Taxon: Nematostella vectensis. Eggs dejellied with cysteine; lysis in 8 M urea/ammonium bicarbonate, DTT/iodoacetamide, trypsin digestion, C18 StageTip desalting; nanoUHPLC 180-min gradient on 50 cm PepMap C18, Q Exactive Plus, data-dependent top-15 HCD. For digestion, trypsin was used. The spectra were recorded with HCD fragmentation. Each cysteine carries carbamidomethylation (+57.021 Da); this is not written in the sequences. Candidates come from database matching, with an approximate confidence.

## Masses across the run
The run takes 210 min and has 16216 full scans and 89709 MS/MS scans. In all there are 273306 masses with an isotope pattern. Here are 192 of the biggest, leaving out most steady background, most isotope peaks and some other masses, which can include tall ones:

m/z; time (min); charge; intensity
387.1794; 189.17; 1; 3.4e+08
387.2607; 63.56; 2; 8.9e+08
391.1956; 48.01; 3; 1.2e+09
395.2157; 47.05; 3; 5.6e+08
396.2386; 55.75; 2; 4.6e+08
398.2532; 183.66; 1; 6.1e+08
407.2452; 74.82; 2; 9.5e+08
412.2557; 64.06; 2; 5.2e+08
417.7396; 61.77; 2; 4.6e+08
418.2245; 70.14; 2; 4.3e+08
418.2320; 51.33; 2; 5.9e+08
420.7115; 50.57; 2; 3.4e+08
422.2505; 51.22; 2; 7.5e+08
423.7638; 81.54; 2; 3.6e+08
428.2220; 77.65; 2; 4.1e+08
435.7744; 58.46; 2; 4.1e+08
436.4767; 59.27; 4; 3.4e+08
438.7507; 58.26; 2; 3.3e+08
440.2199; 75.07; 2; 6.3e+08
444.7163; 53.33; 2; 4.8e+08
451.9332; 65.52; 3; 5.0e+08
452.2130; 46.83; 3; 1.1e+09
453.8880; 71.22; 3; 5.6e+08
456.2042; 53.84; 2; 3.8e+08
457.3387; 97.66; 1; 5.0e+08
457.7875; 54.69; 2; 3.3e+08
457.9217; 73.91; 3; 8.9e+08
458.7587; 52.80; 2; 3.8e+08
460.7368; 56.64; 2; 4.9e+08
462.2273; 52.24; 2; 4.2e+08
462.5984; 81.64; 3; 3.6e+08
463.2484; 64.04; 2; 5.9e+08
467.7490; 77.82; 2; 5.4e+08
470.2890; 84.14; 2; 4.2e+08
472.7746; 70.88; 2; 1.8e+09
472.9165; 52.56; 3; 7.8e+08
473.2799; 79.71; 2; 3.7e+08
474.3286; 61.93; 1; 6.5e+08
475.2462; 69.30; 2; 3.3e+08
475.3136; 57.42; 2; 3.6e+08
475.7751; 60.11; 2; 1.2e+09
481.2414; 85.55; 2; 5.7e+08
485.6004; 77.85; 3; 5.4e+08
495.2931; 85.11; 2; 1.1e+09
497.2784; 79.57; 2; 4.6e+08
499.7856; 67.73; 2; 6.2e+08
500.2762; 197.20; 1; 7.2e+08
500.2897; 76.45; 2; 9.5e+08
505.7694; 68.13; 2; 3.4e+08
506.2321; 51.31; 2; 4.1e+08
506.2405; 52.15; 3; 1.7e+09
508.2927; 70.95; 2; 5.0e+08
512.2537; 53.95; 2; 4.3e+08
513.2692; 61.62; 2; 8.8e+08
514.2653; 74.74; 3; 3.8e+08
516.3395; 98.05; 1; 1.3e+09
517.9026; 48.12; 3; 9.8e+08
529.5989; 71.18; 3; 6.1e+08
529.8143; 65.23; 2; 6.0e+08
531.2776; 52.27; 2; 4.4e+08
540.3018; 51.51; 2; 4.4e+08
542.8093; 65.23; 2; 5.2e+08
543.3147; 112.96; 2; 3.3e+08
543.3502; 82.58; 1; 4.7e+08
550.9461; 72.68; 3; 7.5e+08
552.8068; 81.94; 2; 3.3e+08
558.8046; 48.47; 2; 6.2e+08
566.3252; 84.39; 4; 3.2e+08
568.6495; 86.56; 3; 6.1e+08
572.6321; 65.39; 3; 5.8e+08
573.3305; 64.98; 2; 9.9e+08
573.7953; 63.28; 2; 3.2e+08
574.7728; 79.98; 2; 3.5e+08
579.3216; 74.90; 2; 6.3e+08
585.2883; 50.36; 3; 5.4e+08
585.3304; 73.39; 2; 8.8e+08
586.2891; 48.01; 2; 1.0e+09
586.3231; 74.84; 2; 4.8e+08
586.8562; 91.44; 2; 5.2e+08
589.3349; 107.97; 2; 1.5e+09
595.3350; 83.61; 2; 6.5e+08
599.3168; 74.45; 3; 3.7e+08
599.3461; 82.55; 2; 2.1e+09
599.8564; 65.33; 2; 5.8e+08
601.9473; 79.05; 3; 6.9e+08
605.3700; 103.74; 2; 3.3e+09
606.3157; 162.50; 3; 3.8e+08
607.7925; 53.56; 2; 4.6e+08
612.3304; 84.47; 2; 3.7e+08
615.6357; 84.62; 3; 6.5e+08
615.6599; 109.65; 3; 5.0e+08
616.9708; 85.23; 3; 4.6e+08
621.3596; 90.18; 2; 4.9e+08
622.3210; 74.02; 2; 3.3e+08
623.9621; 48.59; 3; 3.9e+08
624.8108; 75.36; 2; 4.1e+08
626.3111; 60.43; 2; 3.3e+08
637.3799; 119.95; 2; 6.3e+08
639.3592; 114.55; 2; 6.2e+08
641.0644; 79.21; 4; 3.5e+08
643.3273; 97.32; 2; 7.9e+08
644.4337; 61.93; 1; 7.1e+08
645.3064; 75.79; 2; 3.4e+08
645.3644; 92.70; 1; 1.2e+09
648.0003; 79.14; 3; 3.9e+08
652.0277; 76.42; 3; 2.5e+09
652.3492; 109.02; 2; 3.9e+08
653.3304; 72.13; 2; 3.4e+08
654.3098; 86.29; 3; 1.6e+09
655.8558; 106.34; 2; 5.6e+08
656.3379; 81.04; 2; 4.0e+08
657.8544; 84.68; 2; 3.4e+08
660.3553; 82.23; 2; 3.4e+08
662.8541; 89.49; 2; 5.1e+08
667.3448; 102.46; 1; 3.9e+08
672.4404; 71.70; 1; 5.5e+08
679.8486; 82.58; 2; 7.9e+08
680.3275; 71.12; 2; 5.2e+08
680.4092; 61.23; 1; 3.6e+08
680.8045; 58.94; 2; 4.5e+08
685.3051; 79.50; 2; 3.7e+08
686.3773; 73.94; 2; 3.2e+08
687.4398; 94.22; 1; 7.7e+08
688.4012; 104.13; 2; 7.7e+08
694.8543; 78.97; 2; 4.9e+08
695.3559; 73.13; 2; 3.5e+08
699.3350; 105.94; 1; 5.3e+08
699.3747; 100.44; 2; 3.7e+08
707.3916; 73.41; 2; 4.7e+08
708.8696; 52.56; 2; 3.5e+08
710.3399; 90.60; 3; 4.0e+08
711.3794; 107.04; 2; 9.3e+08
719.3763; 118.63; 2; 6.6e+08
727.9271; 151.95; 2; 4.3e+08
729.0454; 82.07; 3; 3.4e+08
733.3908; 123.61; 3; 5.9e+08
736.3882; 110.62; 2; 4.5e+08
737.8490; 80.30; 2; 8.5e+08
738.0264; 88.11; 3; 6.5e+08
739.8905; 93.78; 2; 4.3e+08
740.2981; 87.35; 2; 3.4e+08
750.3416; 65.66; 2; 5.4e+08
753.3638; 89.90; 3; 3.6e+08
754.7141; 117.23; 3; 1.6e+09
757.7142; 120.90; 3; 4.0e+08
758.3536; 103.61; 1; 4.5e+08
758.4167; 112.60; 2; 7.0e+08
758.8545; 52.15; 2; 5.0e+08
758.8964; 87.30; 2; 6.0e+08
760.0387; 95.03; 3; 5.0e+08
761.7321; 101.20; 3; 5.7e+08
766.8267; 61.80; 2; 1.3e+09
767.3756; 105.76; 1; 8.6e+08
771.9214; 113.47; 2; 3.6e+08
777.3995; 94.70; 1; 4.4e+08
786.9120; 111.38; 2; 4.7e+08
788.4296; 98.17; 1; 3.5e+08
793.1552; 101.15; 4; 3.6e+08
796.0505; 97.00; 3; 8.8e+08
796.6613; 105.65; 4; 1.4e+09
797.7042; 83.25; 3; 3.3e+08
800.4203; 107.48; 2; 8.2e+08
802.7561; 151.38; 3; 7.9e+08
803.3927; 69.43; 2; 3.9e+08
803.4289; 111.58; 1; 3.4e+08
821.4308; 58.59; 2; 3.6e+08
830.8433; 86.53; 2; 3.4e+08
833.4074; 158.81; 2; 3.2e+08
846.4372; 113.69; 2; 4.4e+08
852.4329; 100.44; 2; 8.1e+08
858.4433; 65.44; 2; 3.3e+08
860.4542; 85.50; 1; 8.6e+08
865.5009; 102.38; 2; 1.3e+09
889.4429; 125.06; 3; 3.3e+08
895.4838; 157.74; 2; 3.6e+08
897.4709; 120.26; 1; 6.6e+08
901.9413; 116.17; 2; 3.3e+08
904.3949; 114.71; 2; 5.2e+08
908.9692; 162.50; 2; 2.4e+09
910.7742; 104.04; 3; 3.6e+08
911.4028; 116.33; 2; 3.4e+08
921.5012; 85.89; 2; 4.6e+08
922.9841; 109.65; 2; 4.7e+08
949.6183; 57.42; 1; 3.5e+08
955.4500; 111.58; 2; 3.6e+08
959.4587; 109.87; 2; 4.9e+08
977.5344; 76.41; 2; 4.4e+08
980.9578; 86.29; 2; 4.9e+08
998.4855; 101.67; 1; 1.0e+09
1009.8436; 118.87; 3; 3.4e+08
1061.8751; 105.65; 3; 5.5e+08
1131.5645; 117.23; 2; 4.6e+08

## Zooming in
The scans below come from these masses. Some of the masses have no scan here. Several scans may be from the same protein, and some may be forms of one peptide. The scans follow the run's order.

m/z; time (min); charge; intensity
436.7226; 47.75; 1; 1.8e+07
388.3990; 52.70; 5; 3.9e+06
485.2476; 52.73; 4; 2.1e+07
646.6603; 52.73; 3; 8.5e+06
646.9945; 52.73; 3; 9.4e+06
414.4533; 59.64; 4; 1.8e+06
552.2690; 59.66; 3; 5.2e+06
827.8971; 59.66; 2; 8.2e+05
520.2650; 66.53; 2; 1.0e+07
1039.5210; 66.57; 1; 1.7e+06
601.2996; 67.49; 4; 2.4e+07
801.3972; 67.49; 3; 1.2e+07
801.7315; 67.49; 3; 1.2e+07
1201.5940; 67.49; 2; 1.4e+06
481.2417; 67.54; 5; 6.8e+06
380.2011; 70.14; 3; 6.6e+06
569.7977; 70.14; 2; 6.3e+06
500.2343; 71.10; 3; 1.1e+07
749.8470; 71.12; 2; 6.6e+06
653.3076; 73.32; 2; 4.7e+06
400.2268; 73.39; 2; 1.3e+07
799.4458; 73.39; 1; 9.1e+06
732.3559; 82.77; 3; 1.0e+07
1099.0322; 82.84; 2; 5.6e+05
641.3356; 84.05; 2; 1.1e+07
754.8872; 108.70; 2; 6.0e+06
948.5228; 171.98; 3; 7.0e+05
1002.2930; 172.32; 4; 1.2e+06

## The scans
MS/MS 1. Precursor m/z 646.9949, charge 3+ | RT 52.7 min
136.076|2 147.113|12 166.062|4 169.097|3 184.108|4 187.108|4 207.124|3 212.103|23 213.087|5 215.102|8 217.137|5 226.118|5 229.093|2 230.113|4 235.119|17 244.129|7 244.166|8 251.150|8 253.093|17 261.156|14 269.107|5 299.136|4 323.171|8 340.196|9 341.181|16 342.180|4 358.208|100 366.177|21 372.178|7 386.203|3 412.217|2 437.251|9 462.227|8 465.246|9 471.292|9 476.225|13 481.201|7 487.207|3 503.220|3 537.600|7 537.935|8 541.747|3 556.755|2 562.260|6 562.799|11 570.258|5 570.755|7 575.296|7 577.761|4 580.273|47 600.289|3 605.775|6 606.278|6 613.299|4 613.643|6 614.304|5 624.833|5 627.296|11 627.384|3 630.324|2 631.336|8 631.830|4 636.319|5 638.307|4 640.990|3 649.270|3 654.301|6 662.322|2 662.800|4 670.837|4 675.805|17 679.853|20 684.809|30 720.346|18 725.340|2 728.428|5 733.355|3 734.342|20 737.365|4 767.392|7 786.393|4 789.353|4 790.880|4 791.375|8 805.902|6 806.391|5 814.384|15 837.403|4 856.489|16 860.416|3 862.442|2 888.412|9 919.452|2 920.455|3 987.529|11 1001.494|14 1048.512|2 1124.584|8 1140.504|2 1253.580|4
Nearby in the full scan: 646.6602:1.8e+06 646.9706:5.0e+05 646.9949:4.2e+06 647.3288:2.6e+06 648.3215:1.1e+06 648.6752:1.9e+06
Peptide call: VDLHDPHHMGATGVIPNK at M+1
Confidence in the match: 0.99
Alternatives: none in contention
Fragment annotation:
- 147.113: y1 +K
- 261.156: y2 +N
- 358.208: y3 +P
- 471.292: y4 +I
- 627.384: y6 +GV
- 728.428: y7 +T
- 856.489: y9 +GA
- 987.529: y10 +M
- 1124.584: y11 +H
- 562.799: y11^2+
- 679.853: y13^2+ +PH
- 737.365: y14^2+ +D
- 805.902: y15^2+ +H
- 537.600: y15^3+
- 862.442: y16^2+ +L
- 575.296: y16^3+
- 215.102: b2 +VD
- 465.246: b4 +LH
- 580.273: b5 +D
- 814.384: b7 +PH
- 476.225: b8^2+ +H
- 541.747: b9^2+ +M
- 570.258: b10^2+ +G
- 605.775: b11^2+ +A
- 684.809: b13^2+ +TG
- 734.342: b14^2+ +V
- 790.880: b15^2+ +I
- 244.129: y2-17
- 340.196: y3-18
- 341.181: y3-17
- 562.260: b5-18
- 675.805: b13-18^2+
- 725.340: b14-18^2+
- 187.108: a2
- 437.251: a4
- 786.393: a7
- 640.990: precursor-17^3+
- 184.108: internal PN-28
- 207.124: internal PH-28
- 212.103: internal PN
- 213.087: internal DP
- 230.113: internal GAT
- 235.119: internal PH
- 251.150: internal LH
- 253.093: internal HD
- 269.107: internal HM
- 366.177: internal DLH
- 372.178: internal PHH
- 481.201: internal DLHD
- 487.207: internal HDPH
- 503.220: internal PHHM
- 537.935: y15^3+ M+1
- 570.755: b10^2+ M+1
- 606.278: b11^2+ M+1
- 791.375: b15^2+ M+1

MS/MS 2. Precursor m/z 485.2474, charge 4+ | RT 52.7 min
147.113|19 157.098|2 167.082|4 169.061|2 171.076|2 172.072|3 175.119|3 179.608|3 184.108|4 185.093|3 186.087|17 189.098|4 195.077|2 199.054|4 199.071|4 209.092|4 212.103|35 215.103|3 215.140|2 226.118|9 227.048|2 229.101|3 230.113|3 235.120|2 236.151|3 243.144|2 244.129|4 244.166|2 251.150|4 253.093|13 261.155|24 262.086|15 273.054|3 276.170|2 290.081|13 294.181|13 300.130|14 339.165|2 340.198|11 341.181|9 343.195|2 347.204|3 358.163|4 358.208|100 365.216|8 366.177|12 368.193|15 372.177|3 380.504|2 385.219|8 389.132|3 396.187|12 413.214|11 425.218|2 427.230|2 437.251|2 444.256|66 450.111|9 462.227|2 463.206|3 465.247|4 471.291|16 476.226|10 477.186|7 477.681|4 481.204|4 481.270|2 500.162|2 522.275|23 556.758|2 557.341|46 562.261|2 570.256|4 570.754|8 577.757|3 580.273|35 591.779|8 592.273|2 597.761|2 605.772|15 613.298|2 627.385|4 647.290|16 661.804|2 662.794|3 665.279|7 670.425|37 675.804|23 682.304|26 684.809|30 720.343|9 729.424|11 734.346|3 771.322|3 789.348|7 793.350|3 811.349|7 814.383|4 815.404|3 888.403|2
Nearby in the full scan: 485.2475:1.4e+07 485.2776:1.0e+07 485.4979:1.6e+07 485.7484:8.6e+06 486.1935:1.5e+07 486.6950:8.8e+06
Peptide call: VDLHDPHHMGATGVIPNK
Confidence in the match: 0.99
Alternatives: none in contention
Fragment annotation:
- 147.113: y1 +K
- 261.155: y2 +N
- 358.208: y3 +P
- 179.608: y3^2+
- 471.291: y4 +I
- 236.151: y4^2+
- 627.385: y6 +GV
- 215.103: b2 +VD
- 465.247: b4 +LH
- 580.273: b5 +D
- 339.165: b6^2+ +P
- 814.383: b7 +H
- 476.226: b8^2+ +H
- 570.256: b10^2+ +MG
- 380.504: b10^3+
- 605.772: b11^2+ +A
- 684.809: b13^2+ +TG
- 734.346: b14^2+ +V
- 243.144: y2-18
- 244.129: y2-17
- 340.198: y3-18
- 341.181: y3-17
- 562.261: b5-18
- 647.290: b12-18^2+
- 675.804: b13-18^2+
- 437.251: a4
- 212.103: internal GAT-18
- 230.113: internal GAT
- 366.177: internal DLH
- 372.177: internal PHH
- 481.204: internal DLHD

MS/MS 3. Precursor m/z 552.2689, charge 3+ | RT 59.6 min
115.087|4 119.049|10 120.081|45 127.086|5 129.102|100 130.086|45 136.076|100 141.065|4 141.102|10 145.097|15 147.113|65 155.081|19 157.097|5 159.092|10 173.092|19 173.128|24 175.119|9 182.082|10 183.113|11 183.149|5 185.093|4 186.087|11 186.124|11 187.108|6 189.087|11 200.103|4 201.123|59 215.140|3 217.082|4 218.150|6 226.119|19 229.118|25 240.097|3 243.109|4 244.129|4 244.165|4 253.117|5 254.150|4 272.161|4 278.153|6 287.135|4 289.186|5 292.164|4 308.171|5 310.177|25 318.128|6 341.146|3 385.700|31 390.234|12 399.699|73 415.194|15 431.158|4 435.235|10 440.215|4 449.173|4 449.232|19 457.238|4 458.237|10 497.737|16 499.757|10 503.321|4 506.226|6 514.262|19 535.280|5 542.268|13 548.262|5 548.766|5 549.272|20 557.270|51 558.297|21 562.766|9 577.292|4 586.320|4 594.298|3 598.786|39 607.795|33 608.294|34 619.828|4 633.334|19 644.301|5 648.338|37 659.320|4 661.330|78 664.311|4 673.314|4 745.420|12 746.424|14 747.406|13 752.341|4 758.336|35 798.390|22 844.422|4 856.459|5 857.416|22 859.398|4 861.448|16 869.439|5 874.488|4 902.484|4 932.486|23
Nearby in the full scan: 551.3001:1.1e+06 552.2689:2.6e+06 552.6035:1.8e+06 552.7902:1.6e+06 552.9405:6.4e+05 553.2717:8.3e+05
Peptide call: REEVFHVTDTMYK
Confidence in the match: 0.99
Alternatives: none in contention
Fragment annotation:
- 147.113: y1 +K
- 310.177: y2 +Y
- 542.268: y4 +TM
- 758.336: y6 +TD
- 857.416: y7 +V
- 497.737: y8^2+ +H
- 415.194: b3 +REE
- 514.262: b4 +V
- 661.330: b5 +F
- 798.390: b6 +H
- 399.699: b6^2+
- 449.232: b7^2+ +V
- 499.757: b8^2+ +T
- 557.270: b9^2+ +D
- 607.795: b10^2+ +T
- 673.314: b11^2+ +M
- 129.102: y1-18
- 130.086: y1-17
- 292.164: y2-18
- 644.301: b5-17
- 548.262: b9-18^2+
- 598.786: b10-18^2+
- 664.311: b11-18^2+
- 633.334: a5
- 173.128: internal VT-28
- 183.113: internal VT-18
- 189.087: internal TD-28
- 201.123: internal VT
- 217.082: internal TD
- 229.118: internal EV
- 318.128: internal TDT
- 449.173: internal TDTM
- 120.081: immonium F
- 136.076: immonium Y
- 548.766: b9-18^2+ M+1
- 608.294: b10^2+ M+1

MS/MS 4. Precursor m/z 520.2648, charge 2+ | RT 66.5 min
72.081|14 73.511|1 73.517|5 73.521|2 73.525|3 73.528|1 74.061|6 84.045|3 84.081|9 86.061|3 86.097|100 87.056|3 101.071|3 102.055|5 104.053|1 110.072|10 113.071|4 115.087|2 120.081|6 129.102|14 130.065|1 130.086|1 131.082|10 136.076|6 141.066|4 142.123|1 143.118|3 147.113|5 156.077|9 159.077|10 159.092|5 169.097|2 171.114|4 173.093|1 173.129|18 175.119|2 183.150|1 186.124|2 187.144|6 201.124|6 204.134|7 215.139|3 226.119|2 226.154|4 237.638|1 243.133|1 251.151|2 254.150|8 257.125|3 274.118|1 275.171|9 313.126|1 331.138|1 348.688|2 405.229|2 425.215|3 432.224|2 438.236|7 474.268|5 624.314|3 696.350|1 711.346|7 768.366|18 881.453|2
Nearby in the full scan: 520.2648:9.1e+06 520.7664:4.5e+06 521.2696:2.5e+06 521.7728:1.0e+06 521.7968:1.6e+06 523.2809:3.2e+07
Peptide call: GTIGSWYAGK
Confidence in the match: 0.99
Alternatives: none in contention
Fragment annotation:
- 147.113: y1 +K
- 204.134: y2 +G
- 275.171: y3 +A
- 438.236: y4 +Y
- 624.314: y5 +W
- 711.346: y6 +S
- 768.366: y7 +G
- 881.453: y8 +I
- 159.077: b2 +GT
- 129.102: y1-18
- 130.086: y1-17
- 186.124: y2-18
- 432.224: y8-18^2+
- 141.066: b2-18
- 254.150: b3-18
- 131.082: a2
- 143.118: internal IG-28
- 171.114: internal IG
- 187.144: internal TI-28
- 215.139: internal TI
- 274.118: internal SW
- 331.138: internal GSW
- 74.061: immonium T
- 84.081: immonium K-17
- 86.097: immonium L/I
- 136.076: immonium Y
- 159.092: immonium W

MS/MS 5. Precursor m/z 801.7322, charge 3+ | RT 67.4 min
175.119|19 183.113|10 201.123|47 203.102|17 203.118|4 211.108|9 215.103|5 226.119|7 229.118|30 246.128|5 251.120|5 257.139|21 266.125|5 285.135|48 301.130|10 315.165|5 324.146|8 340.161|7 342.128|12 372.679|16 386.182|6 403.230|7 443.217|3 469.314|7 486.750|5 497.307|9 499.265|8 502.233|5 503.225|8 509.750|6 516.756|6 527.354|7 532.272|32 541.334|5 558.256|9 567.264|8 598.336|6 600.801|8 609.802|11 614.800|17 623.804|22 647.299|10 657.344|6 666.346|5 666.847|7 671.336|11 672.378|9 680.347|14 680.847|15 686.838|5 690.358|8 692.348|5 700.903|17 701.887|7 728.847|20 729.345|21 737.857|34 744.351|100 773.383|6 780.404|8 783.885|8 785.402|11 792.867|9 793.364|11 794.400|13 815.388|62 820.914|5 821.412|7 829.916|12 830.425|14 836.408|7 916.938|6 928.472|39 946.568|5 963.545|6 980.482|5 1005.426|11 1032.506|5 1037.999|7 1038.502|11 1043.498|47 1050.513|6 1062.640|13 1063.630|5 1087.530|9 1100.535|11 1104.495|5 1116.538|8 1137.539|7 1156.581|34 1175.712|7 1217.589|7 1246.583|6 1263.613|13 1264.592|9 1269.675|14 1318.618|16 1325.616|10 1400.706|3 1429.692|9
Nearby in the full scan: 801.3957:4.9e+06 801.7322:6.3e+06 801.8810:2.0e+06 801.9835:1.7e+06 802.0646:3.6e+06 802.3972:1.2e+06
Peptide call: EVVDKHQHCLLDIAPDEVER at M+1
Confidence in the match: 0.99
Alternatives: none in contention
Fragment annotation:
- 175.119: y1 +R
- 403.230: y3 +VE
- 532.272: y4 +E
- 647.299: y5 +D
- 744.351: y6 +P
- 372.679: y6^2+
- 815.388: y7 +A
- 928.472: y8 +I
- 1043.498: y9 +D
- 1156.581: y10 +L
- 1269.675: y11 +L
- 1429.692: y12 +C
- 783.885: y13^2+ +H
- 980.482: y16^2+ +KHQ
- 1037.999: y17^2+ +D
- 1087.530: y18^2+ +V
- 229.118: b2 +EV
- 443.217: b4 +VD
- 567.264: b9^2+
- 1246.583: b10 +L
- 623.804: b10^2+
- 680.347: b11^2+ +L
- 737.857: b12^2+ +D
- 794.400: b13^2+ +I
- 829.916: b14^2+ +A
- 211.108: b2-18
- 690.358: b6-18
- 558.256: b9-18^2+
- 614.800: b10-18^2+
- 671.336: b11-18^2+
- 728.847: b12-18^2+
- 729.345: b12-17^2+
- 785.402: b13-18^2+
- 820.914: b14-18^2+
- 821.412: b14-17^2+
- 201.123: a2
- 215.103: internal VD
- 266.125: internal HQ
- 342.128: internal PDE
- 502.233: internal CLLD
- 680.847: b11^2+ M+1
- 830.425: b14^2+ M+1
- 1038.502: y17^2+ M+1

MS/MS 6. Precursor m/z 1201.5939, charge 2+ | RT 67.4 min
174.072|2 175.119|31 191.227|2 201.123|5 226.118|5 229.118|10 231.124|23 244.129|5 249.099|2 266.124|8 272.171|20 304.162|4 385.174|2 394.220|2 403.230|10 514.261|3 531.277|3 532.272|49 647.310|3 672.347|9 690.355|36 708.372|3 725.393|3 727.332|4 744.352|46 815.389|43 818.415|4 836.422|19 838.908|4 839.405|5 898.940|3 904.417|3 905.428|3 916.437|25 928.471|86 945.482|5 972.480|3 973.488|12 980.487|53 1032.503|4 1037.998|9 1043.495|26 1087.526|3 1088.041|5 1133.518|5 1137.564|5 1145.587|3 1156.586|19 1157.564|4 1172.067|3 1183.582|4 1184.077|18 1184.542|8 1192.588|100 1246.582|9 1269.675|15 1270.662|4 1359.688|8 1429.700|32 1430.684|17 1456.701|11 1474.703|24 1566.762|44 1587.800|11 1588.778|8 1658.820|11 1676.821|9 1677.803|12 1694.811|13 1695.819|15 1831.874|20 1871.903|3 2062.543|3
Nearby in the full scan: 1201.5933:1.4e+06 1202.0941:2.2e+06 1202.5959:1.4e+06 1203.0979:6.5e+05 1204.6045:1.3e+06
Peptide call: EVVDKHQHCLLDIAPDEVER
Confidence in the match: 0.99
Alternatives: none in contention
Fragment annotation:
- 175.119: y1 +R
- 304.162: y2 +E
- 403.230: y3 +V
- 532.272: y4 +E
- 647.310: y5 +D
- 744.352: y6 +P
- 815.389: y7 +A
- 928.471: y8 +I
- 1043.495: y9 +D
- 1156.586: y10 +L
- 1269.675: y11 +L
- 1429.700: y12 +C
- 1566.762: y13 +H
- 1694.811: y14 +Q
- 1831.874: y15 +H
- 916.437: y15^2+
- 980.487: y16^2+ +K
- 1037.998: y17^2+ +D
- 1087.526: y18^2+ +V
- 229.118: b2 +EV
- 708.372: b6
- 836.422: b7 +Q
- 973.488: b8 +H
- 1133.518: b9 +C
- 1246.582: b10 +L
- 1359.688: b11 +L
- 1474.703: b12 +D
- 1587.800: b13 +I
- 1658.820: b14 +A
- 514.261: y4-18
- 727.332: y6-17
- 1676.821: y14-18
- 1677.803: y14-17
- 838.908: y14-18^2+
- 839.405: y14-17^2+
- 690.355: b6-18
- 818.415: b7-18
- 1456.701: b12-18
- 201.123: a2
- 1192.588: precursor-18^2+
- 244.129: internal DK
- 266.124: internal HQ
- 394.220: internal KHQ
- 531.277: internal KHQH
- 1695.819: y14 M+1

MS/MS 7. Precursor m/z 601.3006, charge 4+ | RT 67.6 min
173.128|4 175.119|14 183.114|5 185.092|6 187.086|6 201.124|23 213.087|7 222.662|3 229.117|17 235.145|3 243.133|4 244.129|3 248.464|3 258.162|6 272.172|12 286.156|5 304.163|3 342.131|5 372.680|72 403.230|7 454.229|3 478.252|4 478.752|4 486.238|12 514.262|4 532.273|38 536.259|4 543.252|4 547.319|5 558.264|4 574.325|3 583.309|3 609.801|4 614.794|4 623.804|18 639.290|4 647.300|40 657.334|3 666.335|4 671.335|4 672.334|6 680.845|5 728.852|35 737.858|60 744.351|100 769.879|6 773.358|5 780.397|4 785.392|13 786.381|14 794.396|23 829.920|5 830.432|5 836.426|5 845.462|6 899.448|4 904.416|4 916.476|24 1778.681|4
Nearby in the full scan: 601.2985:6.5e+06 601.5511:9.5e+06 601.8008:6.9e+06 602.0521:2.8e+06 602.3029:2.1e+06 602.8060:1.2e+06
The same neutral mass as scan 6, in a different charge state and at about the same time. Recurring here: that scan's b2, b7, y1, y2, y3, y4, y5 and y6.
Peptide call: EVVDKHQHCLLDIAPDEVER
Confidence in the match: 0.99
Alternatives: none in contention
Fragment annotation:
- 175.119: y1 +R
- 304.163: y2 +E
- 403.230: y3 +V
- 532.273: y4 +E
- 647.300: y5 +D
- 744.351: y6 +P
- 372.680: y6^2+
- 229.117: b2 +EV
- 286.156: b5^2+ +VDK
- 836.426: b7 +HQ
- 623.804: b10^2+ +HCL
- 737.858: b12^2+ +LD
- 794.396: b13^2+ +I
- 829.920: b14^2+ +A
- 514.262: y4-18
- 614.794: b10-18^2+
- 671.335: b11-18^2+
- 728.852: b12-18^2+
- 785.392: b13-18^2+
- 201.124: a2
- 185.092: internal PD-28
- 213.087: internal PD
- 244.129: internal DK
- 342.131: internal PDE

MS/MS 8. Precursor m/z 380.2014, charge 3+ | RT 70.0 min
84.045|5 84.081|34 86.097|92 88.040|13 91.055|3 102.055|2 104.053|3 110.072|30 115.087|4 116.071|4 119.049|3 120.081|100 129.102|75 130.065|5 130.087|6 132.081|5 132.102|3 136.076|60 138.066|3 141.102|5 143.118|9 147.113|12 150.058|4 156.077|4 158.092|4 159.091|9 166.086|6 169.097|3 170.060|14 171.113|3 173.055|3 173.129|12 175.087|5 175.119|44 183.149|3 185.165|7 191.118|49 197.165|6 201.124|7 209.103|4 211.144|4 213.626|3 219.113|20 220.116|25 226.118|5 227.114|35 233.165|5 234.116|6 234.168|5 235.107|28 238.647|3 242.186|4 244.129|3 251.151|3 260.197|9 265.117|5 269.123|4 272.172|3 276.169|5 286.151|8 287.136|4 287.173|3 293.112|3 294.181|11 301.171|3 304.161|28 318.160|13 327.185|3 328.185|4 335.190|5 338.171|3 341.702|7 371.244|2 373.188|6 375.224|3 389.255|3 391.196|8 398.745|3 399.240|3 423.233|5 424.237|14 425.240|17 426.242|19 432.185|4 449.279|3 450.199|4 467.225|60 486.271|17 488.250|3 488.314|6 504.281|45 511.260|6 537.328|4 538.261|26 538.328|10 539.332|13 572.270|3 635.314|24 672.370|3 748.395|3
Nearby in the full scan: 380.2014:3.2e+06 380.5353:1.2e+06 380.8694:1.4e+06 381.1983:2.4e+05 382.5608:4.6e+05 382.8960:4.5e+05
Peptide call: DFKLPAYER
Confidence in the match: 0.98
Alternatives: none in contention
Fragment annotation:
- 175.119: y1 +R
- 304.161: y2 +E
- 467.225: y3 +Y
- 234.116: y3^2+
- 538.261: y4 +A
- 635.314: y5 +P
- 318.160: y5^2+
- 748.395: y6 +L
- 391.196: b3 +DFK
- 504.281: b4 +L
- 301.171: b5^2+ +P
- 672.370: b6 +A
- 158.092: y1-17
- 286.151: y2-18
- 287.136: y2-17
- 450.199: y3-17
- 373.188: b3-18
- 486.271: b4-18
- 244.129: b4-17^2+
- 88.040: a1
- 235.107: a2
- 141.102: internal PA-28
- 169.097: internal PA
- 183.149: internal LP-28
- 211.144: internal LP
- 242.186: internal KL
- 265.117: internal YE-28
- 276.169: internal FK
- 293.112: internal YE
- 389.255: internal FKL
- 84.045: immonium E-18
- 84.081: immonium K-17
- 86.097: immonium L/I
- 102.055: immonium E
- 120.081: immonium F
- 136.076: immonium Y

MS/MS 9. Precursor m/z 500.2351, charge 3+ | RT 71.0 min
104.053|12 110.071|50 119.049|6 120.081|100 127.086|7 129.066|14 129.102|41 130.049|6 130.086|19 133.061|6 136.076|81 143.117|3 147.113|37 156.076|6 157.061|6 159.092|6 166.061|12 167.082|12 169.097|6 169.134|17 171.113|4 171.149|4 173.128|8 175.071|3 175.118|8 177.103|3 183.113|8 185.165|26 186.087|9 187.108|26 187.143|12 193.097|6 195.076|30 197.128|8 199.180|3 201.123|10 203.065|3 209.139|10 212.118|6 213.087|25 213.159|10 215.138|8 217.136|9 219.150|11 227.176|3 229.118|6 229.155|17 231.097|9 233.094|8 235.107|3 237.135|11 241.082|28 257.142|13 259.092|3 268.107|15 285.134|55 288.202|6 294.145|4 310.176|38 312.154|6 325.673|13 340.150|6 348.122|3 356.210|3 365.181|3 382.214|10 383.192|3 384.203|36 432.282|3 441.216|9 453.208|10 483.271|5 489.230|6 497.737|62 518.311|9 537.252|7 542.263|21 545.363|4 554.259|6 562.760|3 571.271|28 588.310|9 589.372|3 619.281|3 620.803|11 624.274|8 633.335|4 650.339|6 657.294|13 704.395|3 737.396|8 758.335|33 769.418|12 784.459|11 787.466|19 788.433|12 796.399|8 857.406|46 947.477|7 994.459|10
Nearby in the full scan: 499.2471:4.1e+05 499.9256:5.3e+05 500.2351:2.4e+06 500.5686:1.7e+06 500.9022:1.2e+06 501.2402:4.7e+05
Compared with scan 3, this peptide measures about 156.10 Da lighter. Shared peaks include that scan's y1, y2, y4, y6, y7 and y8^2+. Moved by the same mass: that scan's b3 to 259.092 (b2 here).
Peptide call: EEVFHVTDTMYK
Confidence in the match: 0.99
Alternatives: none in contention
Fragment annotation:
- 147.113: y1 +K
- 310.176: y2 +Y
- 441.216: y3 +M
- 542.263: y4 +T
- 657.294: y5 +D
- 758.335: y6 +T
- 857.406: y7 +V
- 994.459: y8 +H
- 497.737: y8^2+
- 571.271: y9^2+ +F
- 620.803: y10^2+ +V
- 259.092: b2 +EE
- 129.102: y1-18
- 130.086: y1-17
- 562.760: y9-17^2+
- 241.082: b2-18
- 340.150: b3-18
- 624.274: b5-18
- 231.097: a2
- 173.128: internal VT-28
- 183.113: internal VT-18
- 201.123: internal VT
- 209.139: internal HV-28
- 229.118: internal EV
- 233.094: internal TM
- 237.135: internal HV
- 285.134: internal FH
- 348.122: internal DTM
- 384.203: internal VFH
- 453.208: internal HVTD
- 483.271: internal VFHV
- 104.053: immonium M
- 110.071: immonium H
- 120.081: immonium F
- 136.076: immonium Y

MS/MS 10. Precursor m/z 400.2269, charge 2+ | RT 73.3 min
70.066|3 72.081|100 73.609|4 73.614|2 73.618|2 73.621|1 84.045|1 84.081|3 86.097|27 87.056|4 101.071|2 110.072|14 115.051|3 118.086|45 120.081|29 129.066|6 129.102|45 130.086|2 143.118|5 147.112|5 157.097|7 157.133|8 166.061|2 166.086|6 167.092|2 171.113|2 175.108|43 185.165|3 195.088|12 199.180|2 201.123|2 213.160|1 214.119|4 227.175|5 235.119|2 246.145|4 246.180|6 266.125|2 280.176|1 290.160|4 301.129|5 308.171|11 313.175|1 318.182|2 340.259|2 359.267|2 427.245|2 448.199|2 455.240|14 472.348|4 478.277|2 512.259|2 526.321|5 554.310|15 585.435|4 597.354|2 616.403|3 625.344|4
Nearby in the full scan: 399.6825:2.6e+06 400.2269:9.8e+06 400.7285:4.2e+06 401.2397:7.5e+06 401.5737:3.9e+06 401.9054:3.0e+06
Peptide call: HGIFVAGV
Confidence in the match: 0.98
Alternatives: none in contention
Fragment annotation:
- 118.086: y1 +V
- 175.108: y2 +G
- 246.145: y3 +A
- 195.088: b2 +HG
- 308.171: b3 +I
- 455.240: b4 +F
- 554.310: b5 +V
- 625.344: b6 +A
- 313.175: b6^2+
- 157.097: y2-18
- 290.160: b3-18
- 167.092: a2
- 280.176: a3
- 427.245: a4
- 597.354: a6
- 101.071: internal AG-28
- 129.066: internal AG
- 143.118: internal GI-28
- 171.113: internal GI
- 318.182: internal GIF
- 72.081: immonium V
- 86.097: immonium L/I
- 110.072: immonium H
- 120.081: immonium F

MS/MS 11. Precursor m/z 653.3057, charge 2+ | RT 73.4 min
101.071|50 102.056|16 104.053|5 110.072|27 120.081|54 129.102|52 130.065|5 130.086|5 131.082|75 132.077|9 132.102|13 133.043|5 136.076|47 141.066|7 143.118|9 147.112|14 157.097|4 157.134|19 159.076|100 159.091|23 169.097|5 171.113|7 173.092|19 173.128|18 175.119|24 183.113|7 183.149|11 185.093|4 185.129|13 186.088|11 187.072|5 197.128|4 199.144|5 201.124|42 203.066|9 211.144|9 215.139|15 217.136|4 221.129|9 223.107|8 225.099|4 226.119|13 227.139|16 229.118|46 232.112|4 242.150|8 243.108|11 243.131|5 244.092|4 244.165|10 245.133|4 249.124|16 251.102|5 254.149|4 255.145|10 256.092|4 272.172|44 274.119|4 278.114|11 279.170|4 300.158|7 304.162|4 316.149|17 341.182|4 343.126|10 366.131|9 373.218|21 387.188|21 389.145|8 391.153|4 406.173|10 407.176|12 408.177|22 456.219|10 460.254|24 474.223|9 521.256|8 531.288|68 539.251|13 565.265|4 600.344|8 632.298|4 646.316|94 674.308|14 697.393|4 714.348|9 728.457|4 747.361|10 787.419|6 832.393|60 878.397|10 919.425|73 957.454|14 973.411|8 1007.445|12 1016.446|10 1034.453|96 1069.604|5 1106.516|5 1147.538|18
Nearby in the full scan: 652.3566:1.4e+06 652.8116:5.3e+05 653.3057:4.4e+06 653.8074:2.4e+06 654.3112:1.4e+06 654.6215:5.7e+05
Peptide call: SALDSWDASTPR
Confidence in the match: 0.99
Alternatives: none in contention
Fragment annotation:
- 175.119: y1 +R
- 272.172: y2 +P
- 373.218: y3 +T
- 460.254: y4 +S
- 531.288: y5 +A
- 646.316: y6 +D
- 832.393: y7 +W
- 919.425: y8 +S
- 1147.538: y10 +LD
- 159.076: b2 +SA
- 387.188: b4 +LD
- 474.223: b5 +S
- 1034.453: b10
- 255.145: y2-17
- 565.265: y10-18^2+
- 141.066: b2-18
- 254.149: b3-18
- 131.082: a2
- 244.165: a3
- 157.134: internal AL-28
- 185.129: internal AL
- 187.072: internal DA
- 201.124: internal LD-28
- 203.066: internal DS
- 229.118: internal LD
- 274.119: internal SW
- 300.158: internal ALD
- 316.149: internal LDS
- 389.145: internal DSW
- 159.091: immonium W

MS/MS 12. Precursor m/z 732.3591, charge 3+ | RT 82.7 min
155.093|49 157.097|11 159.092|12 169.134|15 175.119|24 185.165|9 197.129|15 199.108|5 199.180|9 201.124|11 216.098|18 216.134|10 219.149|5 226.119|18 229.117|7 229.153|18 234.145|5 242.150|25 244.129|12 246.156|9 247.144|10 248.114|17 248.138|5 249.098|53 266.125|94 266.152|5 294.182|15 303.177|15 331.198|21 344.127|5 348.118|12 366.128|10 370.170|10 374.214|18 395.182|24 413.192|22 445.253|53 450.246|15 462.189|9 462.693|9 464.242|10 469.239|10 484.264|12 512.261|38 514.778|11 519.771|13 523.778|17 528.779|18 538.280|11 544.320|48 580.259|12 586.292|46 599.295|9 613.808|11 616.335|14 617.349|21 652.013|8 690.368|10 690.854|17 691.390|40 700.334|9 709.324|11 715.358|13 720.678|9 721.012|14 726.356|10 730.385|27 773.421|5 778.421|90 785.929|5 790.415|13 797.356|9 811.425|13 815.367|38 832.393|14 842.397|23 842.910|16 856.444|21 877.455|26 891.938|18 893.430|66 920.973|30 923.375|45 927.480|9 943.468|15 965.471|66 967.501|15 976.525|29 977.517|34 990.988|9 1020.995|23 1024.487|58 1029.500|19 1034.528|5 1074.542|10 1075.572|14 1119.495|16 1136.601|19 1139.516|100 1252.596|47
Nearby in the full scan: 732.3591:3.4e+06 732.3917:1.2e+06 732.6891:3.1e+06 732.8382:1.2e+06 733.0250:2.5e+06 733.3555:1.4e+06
Peptide call: HQFVSTDKLDMDSFVAQAR
Confidence in the match: 0.99
Alternatives: none in contention
Fragment annotation:
- 175.119: y1 +R
- 246.156: y2 +A
- 374.214: y3 +Q
- 445.253: y4 +A
- 544.320: y5 +V
- 691.390: y6 +F
- 778.421: y7 +S
- 1024.487: y9 +MD
- 1139.516: y10 +D
- 1252.596: y11 +L
- 690.854: y12^2+ +K
- 842.397: y15^2+ +STD
- 891.938: y16^2+ +V
- 965.471: y17^2+ +F
- 1029.500: y18^2+ +Q
- 266.125: b2 +HQ
- 413.192: b3 +F
- 512.261: b4 +V
- 599.295: b5 +S
- 700.334: b6 +T
- 815.367: b7 +D
- 943.468: b8 +K
- 528.779: b9^2+ +L
- 586.292: b10^2+ +D
- 709.324: b12^2+ +MD
- 1020.995: y18-17^2+
- 248.114: b2-18
- 249.098: b2-17
- 395.182: b3-18
- 797.356: b7-18
- 519.771: b9-18^2+
- 484.264: a4
- 726.356: precursor-18^3+
- 201.124: internal LD-28
- 216.134: internal DK-28
- 219.149: internal FV-28
- 229.117: internal LD
- 244.129: internal DK
- 247.144: internal FV
Likely also present: SPLQIHNHFPVPMDLCCK, charge 3, m/z 731.69; its peaks: y4 580.259, b7 790.415, y7 923.375, b8 927.480, b9 1074.542, y9 1119.495

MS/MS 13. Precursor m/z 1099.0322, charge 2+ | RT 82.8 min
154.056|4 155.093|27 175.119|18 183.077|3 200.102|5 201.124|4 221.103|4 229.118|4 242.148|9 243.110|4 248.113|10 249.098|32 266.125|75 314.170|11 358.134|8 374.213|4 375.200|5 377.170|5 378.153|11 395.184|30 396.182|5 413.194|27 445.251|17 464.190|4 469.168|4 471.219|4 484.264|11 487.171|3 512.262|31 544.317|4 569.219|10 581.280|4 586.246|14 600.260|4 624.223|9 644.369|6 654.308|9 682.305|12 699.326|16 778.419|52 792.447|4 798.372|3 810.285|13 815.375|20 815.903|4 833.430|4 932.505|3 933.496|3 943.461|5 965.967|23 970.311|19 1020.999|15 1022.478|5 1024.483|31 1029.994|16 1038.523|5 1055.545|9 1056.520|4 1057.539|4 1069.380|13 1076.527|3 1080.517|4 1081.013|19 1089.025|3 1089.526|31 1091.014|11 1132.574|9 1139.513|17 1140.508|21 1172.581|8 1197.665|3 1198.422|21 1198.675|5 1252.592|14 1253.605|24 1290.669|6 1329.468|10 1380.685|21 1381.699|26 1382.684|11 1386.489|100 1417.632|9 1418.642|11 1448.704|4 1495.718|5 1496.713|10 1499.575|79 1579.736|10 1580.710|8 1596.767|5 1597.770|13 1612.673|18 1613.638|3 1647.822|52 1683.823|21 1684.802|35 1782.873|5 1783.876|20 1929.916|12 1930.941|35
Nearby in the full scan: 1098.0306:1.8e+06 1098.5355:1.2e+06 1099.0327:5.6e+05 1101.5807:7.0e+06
Peptide call: HQFVSTDKLDMDSFVAQAR at M+2
Confidence in the match: 0.99
Alternatives: none in contention
Fragment annotation:
- 175.119: y1 +R
- 374.213: y3 +QA
- 445.251: y4 +A
- 544.317: y5 +V
- 778.419: y7 +SF
- 1024.483: y9 +MD
- 1139.513: y10 +D
- 1252.592: y11 +L
- 1380.685: y12 +K
- 1495.718: y13 +D
- 1596.767: y14 +T
- 1683.823: y15 +S
- 1782.873: y16 +V
- 1929.916: y17 +F
- 266.125: b2 +HQ
- 413.194: b3 +F
- 512.262: b4 +V
- 815.375: b7 +STD
- 943.461: b8 +K
- 1417.632: b12
- 1579.736: y14-17
- 1020.999: y18-17^2+
- 248.113: b2-18
- 249.098: b2-17
- 395.184: b3-18
- 581.280: b5-18
- 1038.523: b9-18
- 484.264: a4
- 1089.025: precursor-18^2+
- 1089.526: precursor-17^2+
- 375.200: internal QFV
- 1140.508: y10 M+1
- 1253.605: y11 M+1
- 1381.699: y12 M+1
- 1418.642: b12 M+1
- 1496.713: y13 M+1
- 1597.770: y14 M+1
- 1783.876: y16 M+1

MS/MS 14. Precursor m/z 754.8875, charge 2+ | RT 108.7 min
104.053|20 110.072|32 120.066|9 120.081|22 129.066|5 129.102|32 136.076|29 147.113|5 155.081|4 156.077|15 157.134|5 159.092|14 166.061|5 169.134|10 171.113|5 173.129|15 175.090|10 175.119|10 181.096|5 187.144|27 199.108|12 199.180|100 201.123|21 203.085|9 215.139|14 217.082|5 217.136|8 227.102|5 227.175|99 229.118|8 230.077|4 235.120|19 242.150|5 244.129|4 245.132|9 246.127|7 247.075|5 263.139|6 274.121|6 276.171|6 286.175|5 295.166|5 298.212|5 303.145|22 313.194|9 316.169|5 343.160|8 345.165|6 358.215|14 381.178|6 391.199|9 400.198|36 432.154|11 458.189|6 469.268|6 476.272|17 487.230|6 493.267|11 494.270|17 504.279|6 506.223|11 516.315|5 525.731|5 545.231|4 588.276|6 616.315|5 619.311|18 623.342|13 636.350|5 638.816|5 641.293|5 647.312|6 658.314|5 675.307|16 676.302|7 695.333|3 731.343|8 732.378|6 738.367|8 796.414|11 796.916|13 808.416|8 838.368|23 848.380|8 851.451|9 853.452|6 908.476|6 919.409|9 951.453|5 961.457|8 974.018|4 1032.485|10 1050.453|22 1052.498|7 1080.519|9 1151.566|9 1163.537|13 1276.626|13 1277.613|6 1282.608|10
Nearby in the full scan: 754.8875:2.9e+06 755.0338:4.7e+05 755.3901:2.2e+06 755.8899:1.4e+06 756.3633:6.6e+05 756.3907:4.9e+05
Peptide call: ILMANDIDFKDIT
Confidence in the match: 0.99
Alternatives: none in contention
Fragment annotation:
- 120.066: y1 +T
- 476.272: y4 +KDI
- 623.342: y5 +F
- 738.367: y6 +D
- 851.451: y7 +I
- 1080.519: y9 +ND
- 1151.566: y10 +A
- 1282.608: y11 +M
- 227.175: b2 +IL
- 358.215: b3 +M
- 658.314: b6 +AND
- 1276.626: b11
- 638.816: b11^2+
- 215.139: y2-18
- 641.293: b6-17
- 199.180: a2
- 316.169: internal LMA
- 343.160: internal NDI
- 391.199: internal DFK
- 432.154: internal MAND
- 458.189: internal NDID
- 504.279: internal IDFK
- 506.223: internal DFKD
- 104.053: immonium M
- 120.081: immonium F

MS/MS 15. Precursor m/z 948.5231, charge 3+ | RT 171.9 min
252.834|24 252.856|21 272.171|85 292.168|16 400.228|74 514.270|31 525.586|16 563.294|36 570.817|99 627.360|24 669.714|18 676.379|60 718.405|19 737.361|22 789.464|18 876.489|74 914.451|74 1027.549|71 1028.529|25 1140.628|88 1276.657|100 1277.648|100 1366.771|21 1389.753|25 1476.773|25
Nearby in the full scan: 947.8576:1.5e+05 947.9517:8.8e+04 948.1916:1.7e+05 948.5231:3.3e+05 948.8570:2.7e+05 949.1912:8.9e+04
Peptide call: DITREEAVLILLSLGDEVSLLYQPR at M+1
Confidence in the match: 0.99
Alternatives: none in contention
Fragment annotation:
- 272.171: y2 +PR
- 400.228: y3 +Q
- 563.294: y4 +Y
- 676.379: y5 +L
- 789.464: y6 +L
- 876.489: y7 +S
- 1276.657: y11
- 1389.753: y12 +L
- 1476.773: y13 +S
- 914.451: b8
- 1027.549: b9 +L
- 514.270: b9^2+
- 1140.628: b10 +I
- 570.817: b10^2+
- 627.360: b11^2+ +L
- 1366.771: b12 +L
- 718.405: b13-18^2+

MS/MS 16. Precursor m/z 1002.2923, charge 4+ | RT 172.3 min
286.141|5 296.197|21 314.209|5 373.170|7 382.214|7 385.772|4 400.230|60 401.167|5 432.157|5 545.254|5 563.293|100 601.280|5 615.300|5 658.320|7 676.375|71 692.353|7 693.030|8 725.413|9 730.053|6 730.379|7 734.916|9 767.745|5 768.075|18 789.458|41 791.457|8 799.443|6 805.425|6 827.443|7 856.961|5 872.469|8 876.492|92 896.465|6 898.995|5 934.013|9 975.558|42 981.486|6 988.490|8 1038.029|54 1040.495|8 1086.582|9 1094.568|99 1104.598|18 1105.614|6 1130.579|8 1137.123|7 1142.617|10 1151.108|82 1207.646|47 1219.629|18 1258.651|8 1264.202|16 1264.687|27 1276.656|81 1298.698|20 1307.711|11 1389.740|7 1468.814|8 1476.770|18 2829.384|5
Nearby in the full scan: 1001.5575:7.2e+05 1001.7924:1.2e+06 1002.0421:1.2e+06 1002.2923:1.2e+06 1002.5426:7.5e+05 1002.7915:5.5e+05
Peptide call: ILMANDIDFKDITREEAVLILLSLGDEVSLLYQPR at M+3
Confidence in the match: 0.99
Alternatives: none in contention
Fragment annotation:
- 400.230: y3 +QPR
- 563.293: y4 +Y
- 676.375: y5 +L
- 789.458: y6 +L
- 876.492: y7 +S
- 975.558: y8 +V
- 1104.598: y9 +E
- 1219.629: y10 +D
- 1276.656: y11 +G
- 1389.740: y12 +L
- 1476.770: y13 +S
- 658.320: b6
- 988.490: b17^2+
- 1038.029: b18^2+ +V
- 692.353: b18^3+
- 1094.568: b19^2+ +L
- 730.053: b19^3+
- 1151.108: b20^2+ +I
- 767.745: b20^3+
- 1207.646: b21^2+ +L
- 805.425: b21^3+
- 1264.202: b22^2+ +L
- 1307.711: b23^2+ +S
- 1086.582: y9-18
- 1258.651: y11-18
- 730.379: y13-17^2+
- 1105.614: y20-18^2+
- 1142.617: b20-17^2+
- 1298.698: b23-18^2+
- 286.141: internal LGD
- 296.197: internal LLS-18
- 314.209: internal LLS
- 373.170: internal SLGD
- 401.167: internal GDEV
- 432.157: internal MAND
- 768.075: b20^3+ M+1

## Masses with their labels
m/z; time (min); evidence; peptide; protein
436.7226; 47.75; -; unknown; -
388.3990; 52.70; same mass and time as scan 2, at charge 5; VDLHDPHHMGATGVIPNK; Tight junction protein ZO-1 (A7S398)
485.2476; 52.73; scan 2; VDLHDPHHMGATGVIPNK; Tight junction protein ZO-1 (A7S398)
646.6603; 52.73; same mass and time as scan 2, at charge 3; VDLHDPHHMGATGVIPNK; Tight junction protein ZO-1 (A7S398)
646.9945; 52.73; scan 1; VDLHDPHHMGATGVIPNK at M+1; Tight junction protein ZO-1 (A7S398)
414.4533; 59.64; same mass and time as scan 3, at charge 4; REEVFHVTDTMYK; Tight junction protein ZO-1 (A7S398)
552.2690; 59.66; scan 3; REEVFHVTDTMYK; Tight junction protein ZO-1 (A7S398)
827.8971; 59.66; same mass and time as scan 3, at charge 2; REEVFHVTDTMYK; Tight junction protein ZO-1 (A7S398)
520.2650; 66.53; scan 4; GTIGSWYAGK; Tight junction protein ZO-1 (A7S398)
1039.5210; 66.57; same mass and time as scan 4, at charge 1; GTIGSWYAGK; Tight junction protein ZO-1 (A7S398)
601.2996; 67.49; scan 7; EVVDKHQHCLLDIAPDEVER; Tight junction protein ZO-1 (A7S398)
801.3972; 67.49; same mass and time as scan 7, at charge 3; EVVDKHQHCLLDIAPDEVER; Tight junction protein ZO-1 (A7S398)
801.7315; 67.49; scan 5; EVVDKHQHCLLDIAPDEVER at M+1; Tight junction protein ZO-1 (A7S398)
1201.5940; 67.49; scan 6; EVVDKHQHCLLDIAPDEVER; Tight junction protein ZO-1 (A7S398)
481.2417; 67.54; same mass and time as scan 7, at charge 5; EVVDKHQHCLLDIAPDEVER; Tight junction protein ZO-1 (A7S398)
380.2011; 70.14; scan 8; DFKLPAYER; Tight junction protein ZO-1 (A7S398)
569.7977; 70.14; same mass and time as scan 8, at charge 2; DFKLPAYER; Tight junction protein ZO-1 (A7S398)
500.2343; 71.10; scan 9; EEVFHVTDTMYK; Tight junction protein ZO-1 (A7S398)
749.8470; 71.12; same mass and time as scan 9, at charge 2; EEVFHVTDTMYK; Tight junction protein ZO-1 (A7S398)
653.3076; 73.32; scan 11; SALDSWDASTPR; Tight junction protein ZO-1 (A7S398)
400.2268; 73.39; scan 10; HGIFVAGV; Tight junction protein ZO-1 (A7S398)
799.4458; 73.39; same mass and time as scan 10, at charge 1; HGIFVAGV; Tight junction protein ZO-1 (A7S398)
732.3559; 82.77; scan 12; HQFVSTDKLDMDSFVAQAR; Tight junction protein ZO-1 (A7S398)
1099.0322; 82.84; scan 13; HQFVSTDKLDMDSFVAQAR at M+2; Tight junction protein ZO-1 (A7S398)
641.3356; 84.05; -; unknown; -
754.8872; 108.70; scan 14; ILMANDIDFKDIT; Tight junction protein ZO-1 (A7S398)
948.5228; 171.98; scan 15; DITREEAVLILLSLGDEVSLLYQPR at M+1; Tight junction protein ZO-1 (A7S398)
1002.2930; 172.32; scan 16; ILMANDIDFKDITREEAVLILLSLGDEVSLLYQPR at M+3; Tight junction protein ZO-1 (A7S398)

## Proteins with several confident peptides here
- Scans 1, 2, 3, 4, 5, 6, 7, 8, 9, 10, 11, 12, 13, 14, 15 and 16: 12 peptides of Tight junction protein ZO-1 (NEMVEDRAFT_v1g242549, A7S398). These scans cover residues 4-15, 53-60, 77-111, 146-186, 225-252 and 312-331 of its 1114 residues.